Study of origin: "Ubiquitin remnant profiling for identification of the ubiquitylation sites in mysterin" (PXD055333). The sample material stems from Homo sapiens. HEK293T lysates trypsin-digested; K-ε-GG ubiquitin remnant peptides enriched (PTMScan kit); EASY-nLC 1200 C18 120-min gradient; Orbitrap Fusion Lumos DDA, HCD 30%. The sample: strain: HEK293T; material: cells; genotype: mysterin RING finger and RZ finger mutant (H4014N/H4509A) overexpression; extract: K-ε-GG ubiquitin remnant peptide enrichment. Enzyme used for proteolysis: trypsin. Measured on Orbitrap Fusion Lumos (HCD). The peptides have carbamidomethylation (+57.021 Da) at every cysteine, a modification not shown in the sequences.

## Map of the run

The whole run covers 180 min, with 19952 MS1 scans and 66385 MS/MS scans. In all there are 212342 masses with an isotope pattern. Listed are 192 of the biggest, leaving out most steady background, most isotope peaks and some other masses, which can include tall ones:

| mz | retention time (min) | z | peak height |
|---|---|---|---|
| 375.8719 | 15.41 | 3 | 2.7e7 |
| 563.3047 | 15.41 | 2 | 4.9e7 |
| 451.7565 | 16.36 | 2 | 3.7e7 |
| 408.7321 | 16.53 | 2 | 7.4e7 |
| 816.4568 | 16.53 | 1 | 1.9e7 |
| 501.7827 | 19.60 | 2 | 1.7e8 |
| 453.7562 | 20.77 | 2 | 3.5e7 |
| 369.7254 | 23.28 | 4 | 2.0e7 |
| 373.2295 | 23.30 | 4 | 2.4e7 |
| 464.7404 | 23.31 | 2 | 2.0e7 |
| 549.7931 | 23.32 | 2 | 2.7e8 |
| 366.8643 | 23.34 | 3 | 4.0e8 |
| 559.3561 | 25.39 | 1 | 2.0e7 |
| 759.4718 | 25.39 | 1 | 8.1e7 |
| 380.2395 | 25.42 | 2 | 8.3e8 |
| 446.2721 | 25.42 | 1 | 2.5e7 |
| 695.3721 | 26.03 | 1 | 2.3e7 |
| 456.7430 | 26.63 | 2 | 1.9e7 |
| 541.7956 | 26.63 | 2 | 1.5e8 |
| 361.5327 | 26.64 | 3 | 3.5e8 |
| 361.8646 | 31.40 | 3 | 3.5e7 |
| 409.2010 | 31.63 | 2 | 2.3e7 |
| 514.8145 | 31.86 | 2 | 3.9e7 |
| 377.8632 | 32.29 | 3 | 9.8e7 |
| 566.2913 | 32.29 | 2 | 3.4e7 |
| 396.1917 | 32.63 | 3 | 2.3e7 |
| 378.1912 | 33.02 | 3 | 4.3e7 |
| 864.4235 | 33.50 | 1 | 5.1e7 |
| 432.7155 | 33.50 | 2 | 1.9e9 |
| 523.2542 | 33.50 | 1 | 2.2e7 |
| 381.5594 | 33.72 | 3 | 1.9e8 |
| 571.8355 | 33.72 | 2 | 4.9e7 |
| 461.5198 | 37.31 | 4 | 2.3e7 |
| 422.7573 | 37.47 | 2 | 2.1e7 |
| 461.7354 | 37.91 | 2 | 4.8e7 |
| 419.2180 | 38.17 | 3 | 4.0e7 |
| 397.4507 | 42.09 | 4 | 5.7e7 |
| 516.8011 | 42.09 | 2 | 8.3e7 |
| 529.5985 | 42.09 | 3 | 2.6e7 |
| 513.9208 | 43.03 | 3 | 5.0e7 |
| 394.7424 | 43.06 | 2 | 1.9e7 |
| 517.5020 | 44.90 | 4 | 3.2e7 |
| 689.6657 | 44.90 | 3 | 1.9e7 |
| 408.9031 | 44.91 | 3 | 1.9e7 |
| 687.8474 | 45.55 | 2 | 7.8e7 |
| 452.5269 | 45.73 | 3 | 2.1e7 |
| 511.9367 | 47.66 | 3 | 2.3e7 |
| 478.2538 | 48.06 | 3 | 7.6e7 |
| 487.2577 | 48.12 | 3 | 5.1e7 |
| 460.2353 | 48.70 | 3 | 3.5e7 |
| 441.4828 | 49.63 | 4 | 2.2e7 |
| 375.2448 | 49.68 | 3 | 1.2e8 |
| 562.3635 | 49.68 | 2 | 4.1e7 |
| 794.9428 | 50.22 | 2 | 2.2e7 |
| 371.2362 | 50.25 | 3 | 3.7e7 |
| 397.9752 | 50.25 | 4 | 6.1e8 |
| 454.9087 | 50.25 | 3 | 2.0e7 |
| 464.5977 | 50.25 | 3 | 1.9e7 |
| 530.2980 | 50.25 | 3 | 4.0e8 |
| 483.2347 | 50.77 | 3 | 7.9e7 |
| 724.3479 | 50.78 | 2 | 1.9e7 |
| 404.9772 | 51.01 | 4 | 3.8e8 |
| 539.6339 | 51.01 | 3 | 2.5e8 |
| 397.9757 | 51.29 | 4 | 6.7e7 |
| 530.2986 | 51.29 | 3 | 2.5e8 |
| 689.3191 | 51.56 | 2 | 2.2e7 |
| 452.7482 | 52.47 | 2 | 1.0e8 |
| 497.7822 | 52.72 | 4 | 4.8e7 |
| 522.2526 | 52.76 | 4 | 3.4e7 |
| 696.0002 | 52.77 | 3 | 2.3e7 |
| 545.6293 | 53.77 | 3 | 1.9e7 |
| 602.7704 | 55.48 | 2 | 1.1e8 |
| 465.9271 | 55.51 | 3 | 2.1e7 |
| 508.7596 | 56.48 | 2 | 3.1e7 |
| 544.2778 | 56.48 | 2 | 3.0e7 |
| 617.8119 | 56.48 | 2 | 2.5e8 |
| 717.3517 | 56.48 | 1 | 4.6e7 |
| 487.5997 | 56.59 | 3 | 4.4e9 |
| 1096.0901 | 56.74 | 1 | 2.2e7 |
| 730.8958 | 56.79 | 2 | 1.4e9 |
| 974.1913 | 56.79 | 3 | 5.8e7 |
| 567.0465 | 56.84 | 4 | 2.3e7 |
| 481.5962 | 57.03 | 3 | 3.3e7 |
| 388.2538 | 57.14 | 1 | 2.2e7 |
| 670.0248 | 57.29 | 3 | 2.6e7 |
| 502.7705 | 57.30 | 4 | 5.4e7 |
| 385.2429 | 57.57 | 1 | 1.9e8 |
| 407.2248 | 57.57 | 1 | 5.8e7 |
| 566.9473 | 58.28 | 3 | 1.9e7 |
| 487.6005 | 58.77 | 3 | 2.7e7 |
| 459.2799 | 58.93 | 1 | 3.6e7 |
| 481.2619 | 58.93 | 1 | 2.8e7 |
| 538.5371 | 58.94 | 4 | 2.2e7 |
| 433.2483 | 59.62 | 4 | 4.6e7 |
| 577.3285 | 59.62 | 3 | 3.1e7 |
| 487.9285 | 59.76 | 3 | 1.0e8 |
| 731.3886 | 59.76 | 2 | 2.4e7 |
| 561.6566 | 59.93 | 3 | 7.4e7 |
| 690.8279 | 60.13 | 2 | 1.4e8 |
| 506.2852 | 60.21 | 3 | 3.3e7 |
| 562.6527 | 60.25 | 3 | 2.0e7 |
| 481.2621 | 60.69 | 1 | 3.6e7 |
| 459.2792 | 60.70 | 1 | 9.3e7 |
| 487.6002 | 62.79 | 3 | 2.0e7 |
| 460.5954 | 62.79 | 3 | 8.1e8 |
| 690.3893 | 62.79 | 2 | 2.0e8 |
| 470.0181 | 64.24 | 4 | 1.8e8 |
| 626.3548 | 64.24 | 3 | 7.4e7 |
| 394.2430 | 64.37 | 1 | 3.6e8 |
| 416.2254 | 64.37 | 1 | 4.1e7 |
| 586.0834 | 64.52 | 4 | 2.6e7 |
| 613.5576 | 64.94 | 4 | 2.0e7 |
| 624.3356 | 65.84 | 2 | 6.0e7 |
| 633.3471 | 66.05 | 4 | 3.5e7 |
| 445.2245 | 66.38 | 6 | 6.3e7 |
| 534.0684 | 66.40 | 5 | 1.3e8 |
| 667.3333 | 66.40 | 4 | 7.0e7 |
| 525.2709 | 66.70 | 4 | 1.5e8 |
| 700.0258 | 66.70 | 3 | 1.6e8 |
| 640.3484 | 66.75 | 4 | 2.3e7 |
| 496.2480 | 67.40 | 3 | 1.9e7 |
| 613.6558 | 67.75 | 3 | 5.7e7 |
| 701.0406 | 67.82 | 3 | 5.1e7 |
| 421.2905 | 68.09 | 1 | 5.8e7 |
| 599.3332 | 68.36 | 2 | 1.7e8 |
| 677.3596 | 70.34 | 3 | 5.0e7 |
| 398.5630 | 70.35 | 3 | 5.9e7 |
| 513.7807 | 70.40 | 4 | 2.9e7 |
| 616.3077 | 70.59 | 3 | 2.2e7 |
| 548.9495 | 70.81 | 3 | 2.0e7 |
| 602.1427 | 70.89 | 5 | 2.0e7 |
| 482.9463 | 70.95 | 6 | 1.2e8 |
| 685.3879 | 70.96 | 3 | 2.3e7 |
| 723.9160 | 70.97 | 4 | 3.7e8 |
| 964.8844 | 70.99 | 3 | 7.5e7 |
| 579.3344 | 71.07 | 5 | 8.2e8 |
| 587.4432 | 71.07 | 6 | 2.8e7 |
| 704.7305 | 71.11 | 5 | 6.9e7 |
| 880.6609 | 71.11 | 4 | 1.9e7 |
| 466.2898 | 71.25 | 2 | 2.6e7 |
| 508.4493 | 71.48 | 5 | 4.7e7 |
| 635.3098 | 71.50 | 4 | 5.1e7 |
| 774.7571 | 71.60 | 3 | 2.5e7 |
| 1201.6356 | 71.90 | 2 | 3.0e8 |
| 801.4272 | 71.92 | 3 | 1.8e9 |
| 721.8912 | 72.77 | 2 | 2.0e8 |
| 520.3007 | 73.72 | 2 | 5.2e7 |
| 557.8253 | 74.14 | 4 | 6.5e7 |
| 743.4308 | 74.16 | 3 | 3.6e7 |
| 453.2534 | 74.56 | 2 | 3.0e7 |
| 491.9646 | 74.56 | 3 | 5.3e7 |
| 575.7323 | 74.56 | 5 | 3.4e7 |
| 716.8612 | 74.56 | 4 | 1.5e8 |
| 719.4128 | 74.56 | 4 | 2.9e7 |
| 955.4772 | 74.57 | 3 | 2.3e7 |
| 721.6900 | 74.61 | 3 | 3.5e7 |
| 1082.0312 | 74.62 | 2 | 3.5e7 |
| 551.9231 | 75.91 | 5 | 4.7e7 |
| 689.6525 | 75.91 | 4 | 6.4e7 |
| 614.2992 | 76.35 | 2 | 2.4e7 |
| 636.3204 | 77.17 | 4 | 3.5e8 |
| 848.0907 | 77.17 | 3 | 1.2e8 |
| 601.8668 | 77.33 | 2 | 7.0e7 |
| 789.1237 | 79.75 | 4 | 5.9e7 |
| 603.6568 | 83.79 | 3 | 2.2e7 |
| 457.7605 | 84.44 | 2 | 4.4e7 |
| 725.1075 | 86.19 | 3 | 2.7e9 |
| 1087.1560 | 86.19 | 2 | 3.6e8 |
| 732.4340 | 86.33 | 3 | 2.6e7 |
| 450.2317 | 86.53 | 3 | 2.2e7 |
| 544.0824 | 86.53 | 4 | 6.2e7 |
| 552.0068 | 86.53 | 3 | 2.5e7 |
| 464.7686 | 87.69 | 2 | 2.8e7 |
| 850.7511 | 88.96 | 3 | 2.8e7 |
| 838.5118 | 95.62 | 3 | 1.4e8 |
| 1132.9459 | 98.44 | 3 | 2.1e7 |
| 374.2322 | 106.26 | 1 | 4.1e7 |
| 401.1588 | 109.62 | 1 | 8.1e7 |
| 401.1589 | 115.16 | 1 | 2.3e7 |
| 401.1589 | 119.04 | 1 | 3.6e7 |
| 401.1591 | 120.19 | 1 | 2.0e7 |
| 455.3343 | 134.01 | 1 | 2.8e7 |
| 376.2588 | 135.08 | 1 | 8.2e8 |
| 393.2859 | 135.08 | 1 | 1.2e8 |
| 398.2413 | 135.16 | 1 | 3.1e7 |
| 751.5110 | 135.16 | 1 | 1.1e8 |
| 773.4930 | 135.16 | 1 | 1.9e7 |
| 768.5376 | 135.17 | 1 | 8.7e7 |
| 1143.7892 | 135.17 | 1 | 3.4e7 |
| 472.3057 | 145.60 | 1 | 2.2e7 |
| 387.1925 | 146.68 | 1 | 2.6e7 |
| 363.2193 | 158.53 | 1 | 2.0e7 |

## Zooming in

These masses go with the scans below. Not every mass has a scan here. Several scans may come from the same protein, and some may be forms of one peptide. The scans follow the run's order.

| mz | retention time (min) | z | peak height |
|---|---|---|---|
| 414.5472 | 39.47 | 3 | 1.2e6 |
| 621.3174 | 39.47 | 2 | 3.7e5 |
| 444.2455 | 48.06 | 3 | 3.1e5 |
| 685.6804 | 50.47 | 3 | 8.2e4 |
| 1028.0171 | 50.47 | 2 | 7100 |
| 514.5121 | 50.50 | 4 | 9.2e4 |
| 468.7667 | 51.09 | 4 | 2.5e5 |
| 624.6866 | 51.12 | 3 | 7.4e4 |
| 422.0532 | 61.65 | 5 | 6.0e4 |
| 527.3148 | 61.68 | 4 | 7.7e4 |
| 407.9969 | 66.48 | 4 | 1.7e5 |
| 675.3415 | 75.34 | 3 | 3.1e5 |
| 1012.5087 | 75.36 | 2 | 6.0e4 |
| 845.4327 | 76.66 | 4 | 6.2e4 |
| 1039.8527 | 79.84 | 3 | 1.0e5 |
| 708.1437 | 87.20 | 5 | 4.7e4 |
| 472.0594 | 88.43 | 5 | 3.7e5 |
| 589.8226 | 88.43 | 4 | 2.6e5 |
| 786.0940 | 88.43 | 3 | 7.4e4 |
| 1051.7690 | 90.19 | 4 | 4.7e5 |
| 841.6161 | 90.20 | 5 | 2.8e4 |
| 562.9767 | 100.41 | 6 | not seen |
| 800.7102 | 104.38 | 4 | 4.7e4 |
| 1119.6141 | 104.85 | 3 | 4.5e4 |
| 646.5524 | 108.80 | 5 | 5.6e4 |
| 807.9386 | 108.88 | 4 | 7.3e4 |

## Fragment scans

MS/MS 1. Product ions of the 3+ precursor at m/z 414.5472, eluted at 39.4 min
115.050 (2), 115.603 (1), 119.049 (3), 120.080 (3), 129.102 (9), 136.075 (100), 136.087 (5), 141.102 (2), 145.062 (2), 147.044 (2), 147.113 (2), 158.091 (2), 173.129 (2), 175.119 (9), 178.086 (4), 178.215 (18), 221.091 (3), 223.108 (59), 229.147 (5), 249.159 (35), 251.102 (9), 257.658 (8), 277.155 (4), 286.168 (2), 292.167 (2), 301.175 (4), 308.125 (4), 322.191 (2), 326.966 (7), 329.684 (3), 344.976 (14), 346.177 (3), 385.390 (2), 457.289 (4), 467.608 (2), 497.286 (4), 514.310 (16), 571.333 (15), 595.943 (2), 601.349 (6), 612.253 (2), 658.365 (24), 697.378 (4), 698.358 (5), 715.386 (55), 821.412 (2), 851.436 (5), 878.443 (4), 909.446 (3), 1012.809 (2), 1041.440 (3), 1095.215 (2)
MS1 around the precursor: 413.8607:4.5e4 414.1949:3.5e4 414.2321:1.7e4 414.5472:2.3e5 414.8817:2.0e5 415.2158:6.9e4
Proposed sequence: YLSYGSGPK[+114.0429]R [confident, 99%]
From: Ubiquitin carboxyl-terminal hydrolase 25 (USP25, Q9UHP3)
Peak identities: 136.075 = immonium Y, 223.108 = int SY-CO, 715.386 = y6, 249.159 = a2, 658.365 = y5, 514.310 = y3, 571.333 = y4, 175.119 = y1, 251.102 = int SY, 257.658 = y3^2, 698.358 = y6-NH3, 308.125 = int SYG, 497.286 = y3-NH3, 697.378 = y6-H2O, 277.155 = b2, 878.443 = y7, 221.091 = int YG, 346.177 = b3-H2O, 329.684 = y5^2, 145.062 = int GS, 286.168 = y4^2, 158.091 = y1-NH3

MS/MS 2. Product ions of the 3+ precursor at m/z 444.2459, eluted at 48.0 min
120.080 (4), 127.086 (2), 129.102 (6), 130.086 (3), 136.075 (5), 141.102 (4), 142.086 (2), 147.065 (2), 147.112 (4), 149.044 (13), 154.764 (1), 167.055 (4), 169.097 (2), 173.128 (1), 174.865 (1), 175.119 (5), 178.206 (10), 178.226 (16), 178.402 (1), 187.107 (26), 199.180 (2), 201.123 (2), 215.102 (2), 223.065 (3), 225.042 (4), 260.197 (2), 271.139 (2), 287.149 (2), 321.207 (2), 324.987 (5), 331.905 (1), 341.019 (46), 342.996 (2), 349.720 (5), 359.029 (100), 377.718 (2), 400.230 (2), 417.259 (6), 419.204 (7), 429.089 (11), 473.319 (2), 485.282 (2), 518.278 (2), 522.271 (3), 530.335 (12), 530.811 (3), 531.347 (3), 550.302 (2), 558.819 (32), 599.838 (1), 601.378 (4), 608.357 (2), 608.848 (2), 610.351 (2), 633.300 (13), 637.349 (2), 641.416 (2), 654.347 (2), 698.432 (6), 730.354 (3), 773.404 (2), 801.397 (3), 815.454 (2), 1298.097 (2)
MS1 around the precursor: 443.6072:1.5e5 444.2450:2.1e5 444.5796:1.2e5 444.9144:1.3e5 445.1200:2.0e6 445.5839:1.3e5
Proposed sequence: DVFRDPALK[+114.0429]R [confident, 99%]
From: Large ribosomal subunit protein eL27 (RPL27, P61353)
Peak identities: 558.819 = y8^2, 187.107 = a2, 633.300 = b5, 530.335 = y3, 419.204 = int FRD, 417.259 = y2, 698.432 = y5, 175.119 = y1, 349.720 = y5^2, 601.378 = y4, 120.080 = immonium F, 801.397 = b7, 730.354 = b6, 608.357 = y9^2, 485.282 = y7^2, 518.278 = b4, 400.230 = y2-NH3, 550.302 = y8-NH3^2, 215.102 = b2, 599.838 = y9-NH3^2

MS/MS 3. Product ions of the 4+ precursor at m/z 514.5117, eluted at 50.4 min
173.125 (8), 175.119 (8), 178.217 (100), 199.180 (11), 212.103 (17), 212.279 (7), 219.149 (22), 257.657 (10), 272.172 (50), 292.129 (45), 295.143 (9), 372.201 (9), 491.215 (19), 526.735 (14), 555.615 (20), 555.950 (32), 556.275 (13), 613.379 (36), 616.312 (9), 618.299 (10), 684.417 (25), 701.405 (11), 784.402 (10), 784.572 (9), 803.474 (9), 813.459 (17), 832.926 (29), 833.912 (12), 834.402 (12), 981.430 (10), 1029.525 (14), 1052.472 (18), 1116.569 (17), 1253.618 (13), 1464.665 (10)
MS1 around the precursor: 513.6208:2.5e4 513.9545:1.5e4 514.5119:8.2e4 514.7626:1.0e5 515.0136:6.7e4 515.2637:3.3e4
Proposed sequence: SGFVPNTVHSSEEAVK[+114.0429]PR [confident, 99%]
From: Ras-related protein Rab-39A (RAB39A, Q14964)
Peak identities: 272.172 = y2, 292.129 = b3, 613.379 = y4, 555.950 = y14^3 M+1, 832.926 = y14^2, 684.417 = y5, 555.615 = y14^3, 212.103 = int PN, 1116.569 = y9, 813.459 = y6, 1029.525 = y8, 1253.618 = y10, 784.402 = y13^2, 257.657 = y3^2, 175.119 = y1

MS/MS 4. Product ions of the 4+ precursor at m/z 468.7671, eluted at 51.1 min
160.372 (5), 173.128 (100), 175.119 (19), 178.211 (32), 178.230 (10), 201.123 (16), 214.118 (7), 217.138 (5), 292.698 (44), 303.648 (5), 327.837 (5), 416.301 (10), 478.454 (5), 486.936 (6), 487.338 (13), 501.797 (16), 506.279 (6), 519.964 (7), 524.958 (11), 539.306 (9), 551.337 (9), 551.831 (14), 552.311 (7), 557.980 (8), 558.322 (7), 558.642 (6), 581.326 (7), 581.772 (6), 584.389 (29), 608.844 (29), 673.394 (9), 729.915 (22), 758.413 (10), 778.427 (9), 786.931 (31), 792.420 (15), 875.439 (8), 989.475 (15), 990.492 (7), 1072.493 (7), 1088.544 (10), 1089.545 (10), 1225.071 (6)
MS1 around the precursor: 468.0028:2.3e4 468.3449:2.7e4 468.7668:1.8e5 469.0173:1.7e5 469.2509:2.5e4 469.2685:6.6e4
Proposed sequence: TVVNK[+114.0429]DVFRDPALKR [confident, 99%]
From: Large ribosomal subunit protein eL27 (RPL27, P61353)
Peak identities: 173.128 = a2, 292.698 = y5^2, 786.931 = y12^2, 608.844 = y10^2, 584.389 = y5, 729.915 = y11^2, 175.119 = y1, 201.123 = b2, 501.797 = y8^2, 487.338 = y4, 524.958 = y12^3, 416.301 = y3, 551.337 = y9^2, 778.427 = y12-NH3^2, 557.980 = y13^3, 214.118 = int VN

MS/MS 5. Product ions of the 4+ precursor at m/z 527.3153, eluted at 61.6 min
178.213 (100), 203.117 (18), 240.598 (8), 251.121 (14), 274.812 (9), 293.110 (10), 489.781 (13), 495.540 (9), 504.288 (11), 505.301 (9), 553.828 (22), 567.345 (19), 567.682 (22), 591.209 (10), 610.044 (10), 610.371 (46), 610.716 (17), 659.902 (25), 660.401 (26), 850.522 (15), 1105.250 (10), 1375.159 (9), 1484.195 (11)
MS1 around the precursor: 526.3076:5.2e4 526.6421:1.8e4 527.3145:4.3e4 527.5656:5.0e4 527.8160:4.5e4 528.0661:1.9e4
Proposed sequence: FMKPGKVVLVLAGRYSGRK [probable, 90%]
From: Large ribosomal subunit protein eL27 (RPL27, P61353)
Peak identities: 610.371 = y11^2, 660.401 = y12^2 M+1, 659.902 = y12^2, 567.682 = y16^3 M+1, 553.828 = y10^2, 567.345 = y16^3, 850.522 = y16^2, 251.121 = a2, 504.288 = y9^2, 610.044 = y17^3

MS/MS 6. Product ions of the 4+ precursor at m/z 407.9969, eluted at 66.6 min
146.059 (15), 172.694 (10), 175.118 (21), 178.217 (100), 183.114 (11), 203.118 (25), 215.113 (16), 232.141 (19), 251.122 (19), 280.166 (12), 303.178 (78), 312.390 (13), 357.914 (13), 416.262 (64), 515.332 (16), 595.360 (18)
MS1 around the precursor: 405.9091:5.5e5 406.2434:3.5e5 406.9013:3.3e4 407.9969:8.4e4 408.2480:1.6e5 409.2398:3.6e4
Proposed sequence: FMKPGK[+114.0429]VVLVLAGR [possible, 50%]; alternatively FMK[+114.0429]PGKVVLVLAGR [possible, 40%]
Too few site-determining ions to place the modification firmly.
From: Large ribosomal subunit protein eL27 (RPL27, P61353)
Peak identities (first sequence): 303.178 = y3, 416.262 = y4, 175.118 = y1, 232.141 = y2, 251.122 = a2, 595.360 = int PGK[+114.0429]VV, 515.332 = y5, 215.113 = y2-NH3

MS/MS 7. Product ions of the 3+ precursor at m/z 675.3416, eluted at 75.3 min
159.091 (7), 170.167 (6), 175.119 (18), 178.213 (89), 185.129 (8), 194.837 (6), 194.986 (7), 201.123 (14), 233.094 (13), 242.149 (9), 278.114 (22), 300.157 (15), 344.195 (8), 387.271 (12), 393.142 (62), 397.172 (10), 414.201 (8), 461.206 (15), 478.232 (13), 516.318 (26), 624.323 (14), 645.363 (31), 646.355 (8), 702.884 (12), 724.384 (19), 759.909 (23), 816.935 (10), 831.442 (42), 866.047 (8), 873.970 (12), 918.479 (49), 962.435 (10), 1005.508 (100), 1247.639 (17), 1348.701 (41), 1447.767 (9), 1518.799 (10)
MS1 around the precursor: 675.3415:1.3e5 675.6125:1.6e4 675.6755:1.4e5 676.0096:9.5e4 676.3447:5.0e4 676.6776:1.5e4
Proposed sequence: YNDIAVTK[+114.0429]SSWEELVR [confident, 99%]
From: Ubiquitin carboxyl-terminal hydrolase 25 (USP25, Q9UHP3)
Peak identities: 1005.508 = y8, 393.142 = b3, 918.479 = y7, 831.442 = y6, 1348.701 = y10, 645.363 = y5, 516.318 = y4, 759.909 = y12^2, 278.114 = b2, 724.384 = y11^2, 175.119 = y1, 1247.639 = y9, 300.157 = int DIA, 624.323 = y9^2, 201.123 = int VT, 387.271 = y3, 873.970 = y14^2, 1518.799 = y12, 1447.767 = y11, 344.195 = int TK[+114.0429], 414.201 = int NDIA, 185.129 = int IA, 159.091 = immonium W

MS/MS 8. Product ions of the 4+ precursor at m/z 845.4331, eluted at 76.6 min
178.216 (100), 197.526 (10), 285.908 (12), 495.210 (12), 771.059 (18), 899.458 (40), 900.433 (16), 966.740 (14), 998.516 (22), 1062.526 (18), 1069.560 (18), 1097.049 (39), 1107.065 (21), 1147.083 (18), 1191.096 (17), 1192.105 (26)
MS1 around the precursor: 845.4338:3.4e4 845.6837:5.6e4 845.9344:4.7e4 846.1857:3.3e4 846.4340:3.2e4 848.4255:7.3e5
Proposed sequence: MASQFQIHHLGHPQPILMGSVAVGSGLSWHR [possible, 60%]
From: Nucleoporin Nup37 (NUP37, Q8NFH4), if the peptide is right
Peak identities: 899.458 = y8, 1097.049 = b20-H2O^2, 998.516 = y9, 1069.560 = y10, 1062.526 = b19^2, 1147.083 = b21-NH3^2, 1191.096 = b22^2

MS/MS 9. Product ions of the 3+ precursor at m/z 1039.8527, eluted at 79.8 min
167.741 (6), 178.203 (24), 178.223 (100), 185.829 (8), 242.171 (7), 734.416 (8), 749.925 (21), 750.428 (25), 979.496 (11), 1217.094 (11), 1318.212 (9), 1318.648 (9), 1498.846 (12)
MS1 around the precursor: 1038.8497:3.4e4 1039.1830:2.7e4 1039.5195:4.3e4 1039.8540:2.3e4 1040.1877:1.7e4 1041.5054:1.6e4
Proposed sequence: FSSSNSK[+114.0429]TAGYYPNPPLVLSSDETLISK as its M+1 isotope [possible, 60%]
From: 5'-nucleotidase domain-containing protein 1 (NT5DC1, Q5TFE4), if the peptide is right
Peak identities: 750.428 = y14^2 M+1, 749.925 = y14^2, 1498.846 = y14, 979.496 = y9

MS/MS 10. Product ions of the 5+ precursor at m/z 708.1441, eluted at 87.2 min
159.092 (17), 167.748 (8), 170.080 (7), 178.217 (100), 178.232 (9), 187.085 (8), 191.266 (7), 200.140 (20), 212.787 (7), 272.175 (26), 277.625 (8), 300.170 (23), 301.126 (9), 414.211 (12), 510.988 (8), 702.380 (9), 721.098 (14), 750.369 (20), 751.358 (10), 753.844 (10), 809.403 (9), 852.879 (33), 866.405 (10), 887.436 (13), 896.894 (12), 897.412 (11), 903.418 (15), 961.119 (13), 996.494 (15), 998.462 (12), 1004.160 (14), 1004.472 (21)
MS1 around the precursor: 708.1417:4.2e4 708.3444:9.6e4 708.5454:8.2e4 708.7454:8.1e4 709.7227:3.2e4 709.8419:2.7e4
Proposed sequence: IWNLEGVQTAHFVLHSPGMSVCWHPEETFK [possible, 60%]
From: Nucleoporin Nup37 (NUP37, Q8NFH4), if the peptide is right
Peak identities: 852.879 = y14^2, 272.175 = a2, 300.170 = b2, 750.369 = y6, 159.092 = immonium W, 961.119 = y25^3, 887.436 = y7, 414.211 = b3, 866.405 = y22^3

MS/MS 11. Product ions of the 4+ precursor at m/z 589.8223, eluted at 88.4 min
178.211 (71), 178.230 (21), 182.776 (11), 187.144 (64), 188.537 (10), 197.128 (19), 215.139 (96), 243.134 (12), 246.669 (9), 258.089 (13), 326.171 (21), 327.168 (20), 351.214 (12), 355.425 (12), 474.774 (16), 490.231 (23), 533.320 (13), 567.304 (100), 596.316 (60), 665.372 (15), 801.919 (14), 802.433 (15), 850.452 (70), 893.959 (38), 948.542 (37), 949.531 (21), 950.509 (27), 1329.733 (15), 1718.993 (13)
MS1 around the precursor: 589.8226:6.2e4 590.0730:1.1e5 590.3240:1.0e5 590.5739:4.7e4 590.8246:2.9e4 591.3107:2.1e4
Proposed sequence: EITLLSPCLHMLPHLHFGLK [probable, 90%]
From: Lysine--tRNA ligase (KARS1, Q15046)
Peak identities: 567.304 = y14^3, 215.139 = a2, 850.452 = y14^2, 596.316 = y15^3, 893.959 = y15^2, 948.542 = y8, 950.509 = y16^2, 326.171 = b3-H2O, 474.774 = y8^2, 665.372 = y11^2, 1329.733 = y11, 801.919 = y13^2, 258.089 = int PC, 243.134 = b2

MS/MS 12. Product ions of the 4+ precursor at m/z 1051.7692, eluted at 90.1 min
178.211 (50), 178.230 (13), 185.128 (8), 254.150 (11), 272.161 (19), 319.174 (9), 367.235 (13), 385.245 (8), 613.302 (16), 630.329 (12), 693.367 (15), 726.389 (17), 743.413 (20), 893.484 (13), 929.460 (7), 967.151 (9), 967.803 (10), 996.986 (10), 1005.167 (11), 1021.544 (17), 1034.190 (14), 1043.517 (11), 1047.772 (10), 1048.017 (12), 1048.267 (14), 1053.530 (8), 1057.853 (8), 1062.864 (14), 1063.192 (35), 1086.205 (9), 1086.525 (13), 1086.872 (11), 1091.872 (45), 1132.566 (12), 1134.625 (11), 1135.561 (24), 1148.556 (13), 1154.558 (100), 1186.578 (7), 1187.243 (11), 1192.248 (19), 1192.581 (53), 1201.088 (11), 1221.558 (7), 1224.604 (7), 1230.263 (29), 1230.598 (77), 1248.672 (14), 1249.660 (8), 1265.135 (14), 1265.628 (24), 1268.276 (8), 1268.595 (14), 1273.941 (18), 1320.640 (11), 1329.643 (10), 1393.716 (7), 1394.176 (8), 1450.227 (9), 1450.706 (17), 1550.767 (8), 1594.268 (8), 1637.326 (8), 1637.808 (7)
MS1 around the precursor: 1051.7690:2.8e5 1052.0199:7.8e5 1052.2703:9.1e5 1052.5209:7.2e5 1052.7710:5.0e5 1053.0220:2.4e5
Proposed sequence: LASLMNLGMSSSLNQQGAHSALSSASTSSHNLQSIFNIGSR [probable, 90%]
Peak identities: 1154.558 = y34^3, 1230.598 = y36^3 M+1, 1192.581 = b12, 1091.872 = y32^3, 1063.192 = y31^3 M+1, 1230.263 = y36^3, 1265.628 = y25^2 M+1, 1135.561 = y33^3, 743.413 = b7, 272.161 = b3, 1192.248 = y35^3, 1273.941 = y37^3, 726.389 = b7-NH3, 1021.544 = y9, 613.302 = b6-NH3, 693.367 = y6, 1248.672 = y11, 1062.864 = y31^3, 1265.135 = y25^2, 893.484 = y8, 367.235 = b4-H2O, 630.329 = b6, 1132.566 = y22^2, 1134.625 = y10, 1201.088 = y23^2, 1320.640 = y26-NH3^2, 254.150 = b3-H2O, 996.986 = y19^2, 1450.227 = y28^2, 967.151 = y28^3, 319.174 = y3, 185.128 = b2, 1053.530 = y20^2, 385.245 = b4

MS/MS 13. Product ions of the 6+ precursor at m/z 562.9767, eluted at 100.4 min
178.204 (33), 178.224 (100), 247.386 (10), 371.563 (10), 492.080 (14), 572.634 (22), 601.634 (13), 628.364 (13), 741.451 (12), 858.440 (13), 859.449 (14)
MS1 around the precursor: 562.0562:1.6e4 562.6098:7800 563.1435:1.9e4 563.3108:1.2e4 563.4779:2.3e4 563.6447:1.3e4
Proposed sequence: KGELSIIPYEITLLSPCLHM[+15.9949]LPHLHFGLK [possible, 60%]
From: Lysine--tRNA ligase (KARS1, Q15046), if the peptide is right
Peak identities: 572.634 = y14^3, 628.364 = b6, 858.440 = y14^2, 601.634 = y15^3, 741.451 = b7

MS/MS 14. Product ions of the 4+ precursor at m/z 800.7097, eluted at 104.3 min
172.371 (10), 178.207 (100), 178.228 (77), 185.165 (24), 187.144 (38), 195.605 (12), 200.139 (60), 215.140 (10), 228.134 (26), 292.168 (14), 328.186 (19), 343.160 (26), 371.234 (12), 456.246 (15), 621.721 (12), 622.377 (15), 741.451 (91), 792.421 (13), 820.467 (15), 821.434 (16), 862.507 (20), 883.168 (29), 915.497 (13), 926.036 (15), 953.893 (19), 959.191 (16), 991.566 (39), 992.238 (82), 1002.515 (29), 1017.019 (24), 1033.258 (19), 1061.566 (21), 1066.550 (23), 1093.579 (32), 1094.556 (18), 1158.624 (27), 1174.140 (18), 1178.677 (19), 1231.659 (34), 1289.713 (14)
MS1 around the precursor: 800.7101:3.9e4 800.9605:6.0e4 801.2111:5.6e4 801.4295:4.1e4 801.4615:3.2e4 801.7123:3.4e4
Proposed sequence: NIDLVYKYIVQKLYGFPYKIPAVVVEK [possible, 60%]
From: Cytoplasmic dynein 1 light intermediate chain 1 (DYNC1LI1, Q9Y6G9), if the peptide is right
Peak identities: 741.451 = y7, 200.139 = a2, 991.566 = y25^3, 343.160 = b3, 228.134 = b2, 328.186 = int DLV, 926.036 = y16^2, 820.467 = b20^3, 456.246 = b4, 371.234 = y7^2

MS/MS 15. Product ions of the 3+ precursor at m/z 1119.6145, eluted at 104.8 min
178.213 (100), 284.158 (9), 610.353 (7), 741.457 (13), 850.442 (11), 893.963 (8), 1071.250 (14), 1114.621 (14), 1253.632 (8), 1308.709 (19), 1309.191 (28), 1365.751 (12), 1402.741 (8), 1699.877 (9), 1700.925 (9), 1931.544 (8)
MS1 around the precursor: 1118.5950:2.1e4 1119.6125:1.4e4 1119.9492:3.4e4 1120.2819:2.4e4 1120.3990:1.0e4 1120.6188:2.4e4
Proposed sequence: KGELSIIPYEITLLSPCLHMLPHLHFGLK [possible, 60%]
From: Lysine--tRNA ligase (KARS1, Q15046), if the peptide is right
Peak identities: 1308.709 = y22^2, 741.457 = b7, 850.442 = y14^2, 1699.877 = y14, 893.963 = y15^2, 610.353 = b6-H2O

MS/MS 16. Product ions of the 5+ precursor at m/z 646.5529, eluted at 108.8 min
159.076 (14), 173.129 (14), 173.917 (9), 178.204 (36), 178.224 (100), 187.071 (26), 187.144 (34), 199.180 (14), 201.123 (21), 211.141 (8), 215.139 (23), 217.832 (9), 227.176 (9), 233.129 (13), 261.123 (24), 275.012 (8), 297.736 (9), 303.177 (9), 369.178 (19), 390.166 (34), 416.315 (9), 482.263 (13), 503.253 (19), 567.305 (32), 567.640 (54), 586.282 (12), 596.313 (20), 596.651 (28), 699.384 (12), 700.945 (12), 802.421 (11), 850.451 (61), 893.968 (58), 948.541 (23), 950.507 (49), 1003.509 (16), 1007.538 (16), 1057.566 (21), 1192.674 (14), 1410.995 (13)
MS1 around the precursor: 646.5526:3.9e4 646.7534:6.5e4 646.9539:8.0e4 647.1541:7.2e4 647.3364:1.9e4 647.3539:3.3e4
Compared with scan 11, this peptide measures about 872.47 Da heavier. Shared peaks include that scan's y8, y14^2, y14^3, y15^2, y15^3 and y16^2.
Proposed sequence: GELSIIPYEITLLSPCLHMLPHLHFGLK [probable, 90%]
From: Lysine--tRNA ligase (KARS1, Q15046)
Peak identities: 850.451 = y14^2, 893.968 = y15^2, 567.640 = y14^3 M+1, 950.507 = y16^2, 390.166 = int PYE, 187.144 = int IT-CO, 567.305 = y14^3, 596.651 = y15^3 M+1, 187.071 = b2, 261.123 = int PY, 948.541 = y8, 215.139 = int IT, 1057.566 = y18^2, 201.123 = y5^3, 596.313 = y15^3, 503.253 = int IPYE, 369.178 = b4-H2O, 159.076 = a2, 199.180 = int II-CO, 1192.674 = y10, 233.129 = int PY-CO, 482.263 = b5-H2O, 227.176 = int II

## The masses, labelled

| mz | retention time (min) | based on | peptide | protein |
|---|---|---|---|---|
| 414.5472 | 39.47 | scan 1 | YLSYGSGPK[+114.0429]R | USP25 |
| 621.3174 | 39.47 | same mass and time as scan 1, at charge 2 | YLSYGSGPK[+114.0429]R | USP25 |
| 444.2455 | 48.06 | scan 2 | DVFRDPALK[+114.0429]R | RPL27 |
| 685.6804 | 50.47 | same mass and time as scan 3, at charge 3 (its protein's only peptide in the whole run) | SGFVPNTVHSSEEAVK[+114.0429]PR | RAB39A (rests on one peptide) |
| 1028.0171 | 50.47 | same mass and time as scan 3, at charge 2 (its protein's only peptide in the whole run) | SGFVPNTVHSSEEAVK[+114.0429]PR | RAB39A (rests on one peptide) |
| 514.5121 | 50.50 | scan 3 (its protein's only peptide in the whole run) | SGFVPNTVHSSEEAVK[+114.0429]PR | RAB39A (rests on one peptide) |
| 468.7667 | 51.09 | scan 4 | TVVNK[+114.0429]DVFRDPALKR | RPL27 |
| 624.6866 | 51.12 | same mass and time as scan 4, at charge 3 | TVVNK[+114.0429]DVFRDPALKR | RPL27 |
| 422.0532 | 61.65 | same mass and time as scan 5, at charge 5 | FMKPGKVVLVLAGRYSGRK | RPL27 |
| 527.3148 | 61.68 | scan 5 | FMKPGKVVLVLAGRYSGRK | RPL27 |
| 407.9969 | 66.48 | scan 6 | FMKPGK[+114.0429]VVLVLAGR (site uncertain) | RPL27 |
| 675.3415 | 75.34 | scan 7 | YNDIAVTK[+114.0429]SSWEELVR | USP25 |
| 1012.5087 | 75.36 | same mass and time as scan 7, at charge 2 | YNDIAVTK[+114.0429]SSWEELVR | USP25 |
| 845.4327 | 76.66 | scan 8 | MASQFQIHHLGHPQPILMGSVAVGSGLSWHR (uncertain) | NUP37, if the peptide is right |
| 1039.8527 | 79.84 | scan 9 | FSSSNSK[+114.0429]TAGYYPNPPLVLSSDETLISK as its M+1 isotope (uncertain) | NT5DC1, if the peptide is right |
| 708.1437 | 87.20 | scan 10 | IWNLEGVQTAHFVLHSPGMSVCWHPEETFK (uncertain) | NUP37, if the peptide is right |
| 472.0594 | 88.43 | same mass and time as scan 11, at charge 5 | EITLLSPCLHMLPHLHFGLK | KARS1 |
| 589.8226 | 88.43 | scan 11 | EITLLSPCLHMLPHLHFGLK | KARS1 |
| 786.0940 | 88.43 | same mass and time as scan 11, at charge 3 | EITLLSPCLHMLPHLHFGLK | KARS1 |
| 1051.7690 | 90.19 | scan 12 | LASLMNLGMSSSLNQQGAHSALSSASTSSHNLQSIFNIGSR | - |
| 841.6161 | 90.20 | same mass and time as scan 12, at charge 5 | LASLMNLGMSSSLNQQGAHSALSSASTSSHNLQSIFNIGSR | - |
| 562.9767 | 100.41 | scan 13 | KGELSIIPYEITLLSPCLHM[+15.9949]LPHLHFGLK (uncertain) | KARS1, if the peptide is right |
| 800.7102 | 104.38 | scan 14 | NIDLVYKYIVQKLYGFPYKIPAVVVEK (uncertain) | DYNC1LI1, if the peptide is right |
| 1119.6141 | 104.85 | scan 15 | KGELSIIPYEITLLSPCLHMLPHLHFGLK (uncertain) | KARS1, if the peptide is right |
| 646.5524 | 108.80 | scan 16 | GELSIIPYEITLLSPCLHMLPHLHFGLK | KARS1 |
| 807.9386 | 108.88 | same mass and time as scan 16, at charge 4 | GELSIIPYEITLLSPCLHMLPHLHFGLK | KARS1 |

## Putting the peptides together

- Scans 1 and 7: 2 peptides of Ubiquitin carboxyl-terminal hydrolase 25 (USP25, Q9UHP3). These scans cover residues 436-445 and 623-638 of its 1055 residues.
- Scans 2, 4, 5 and 6: 4 peptides of Large ribosomal subunit protein eL27 (RPL27, P61353). These scans cover residues 4-22 and 94-108 of its 136 residues.
- Scans 11 and 16: 2 peptides of Lysine--tRNA ligase (KARS1, Q15046). These scans cover residues 194-221 of its 597 residues. Scans 13 and 15 may belong here too.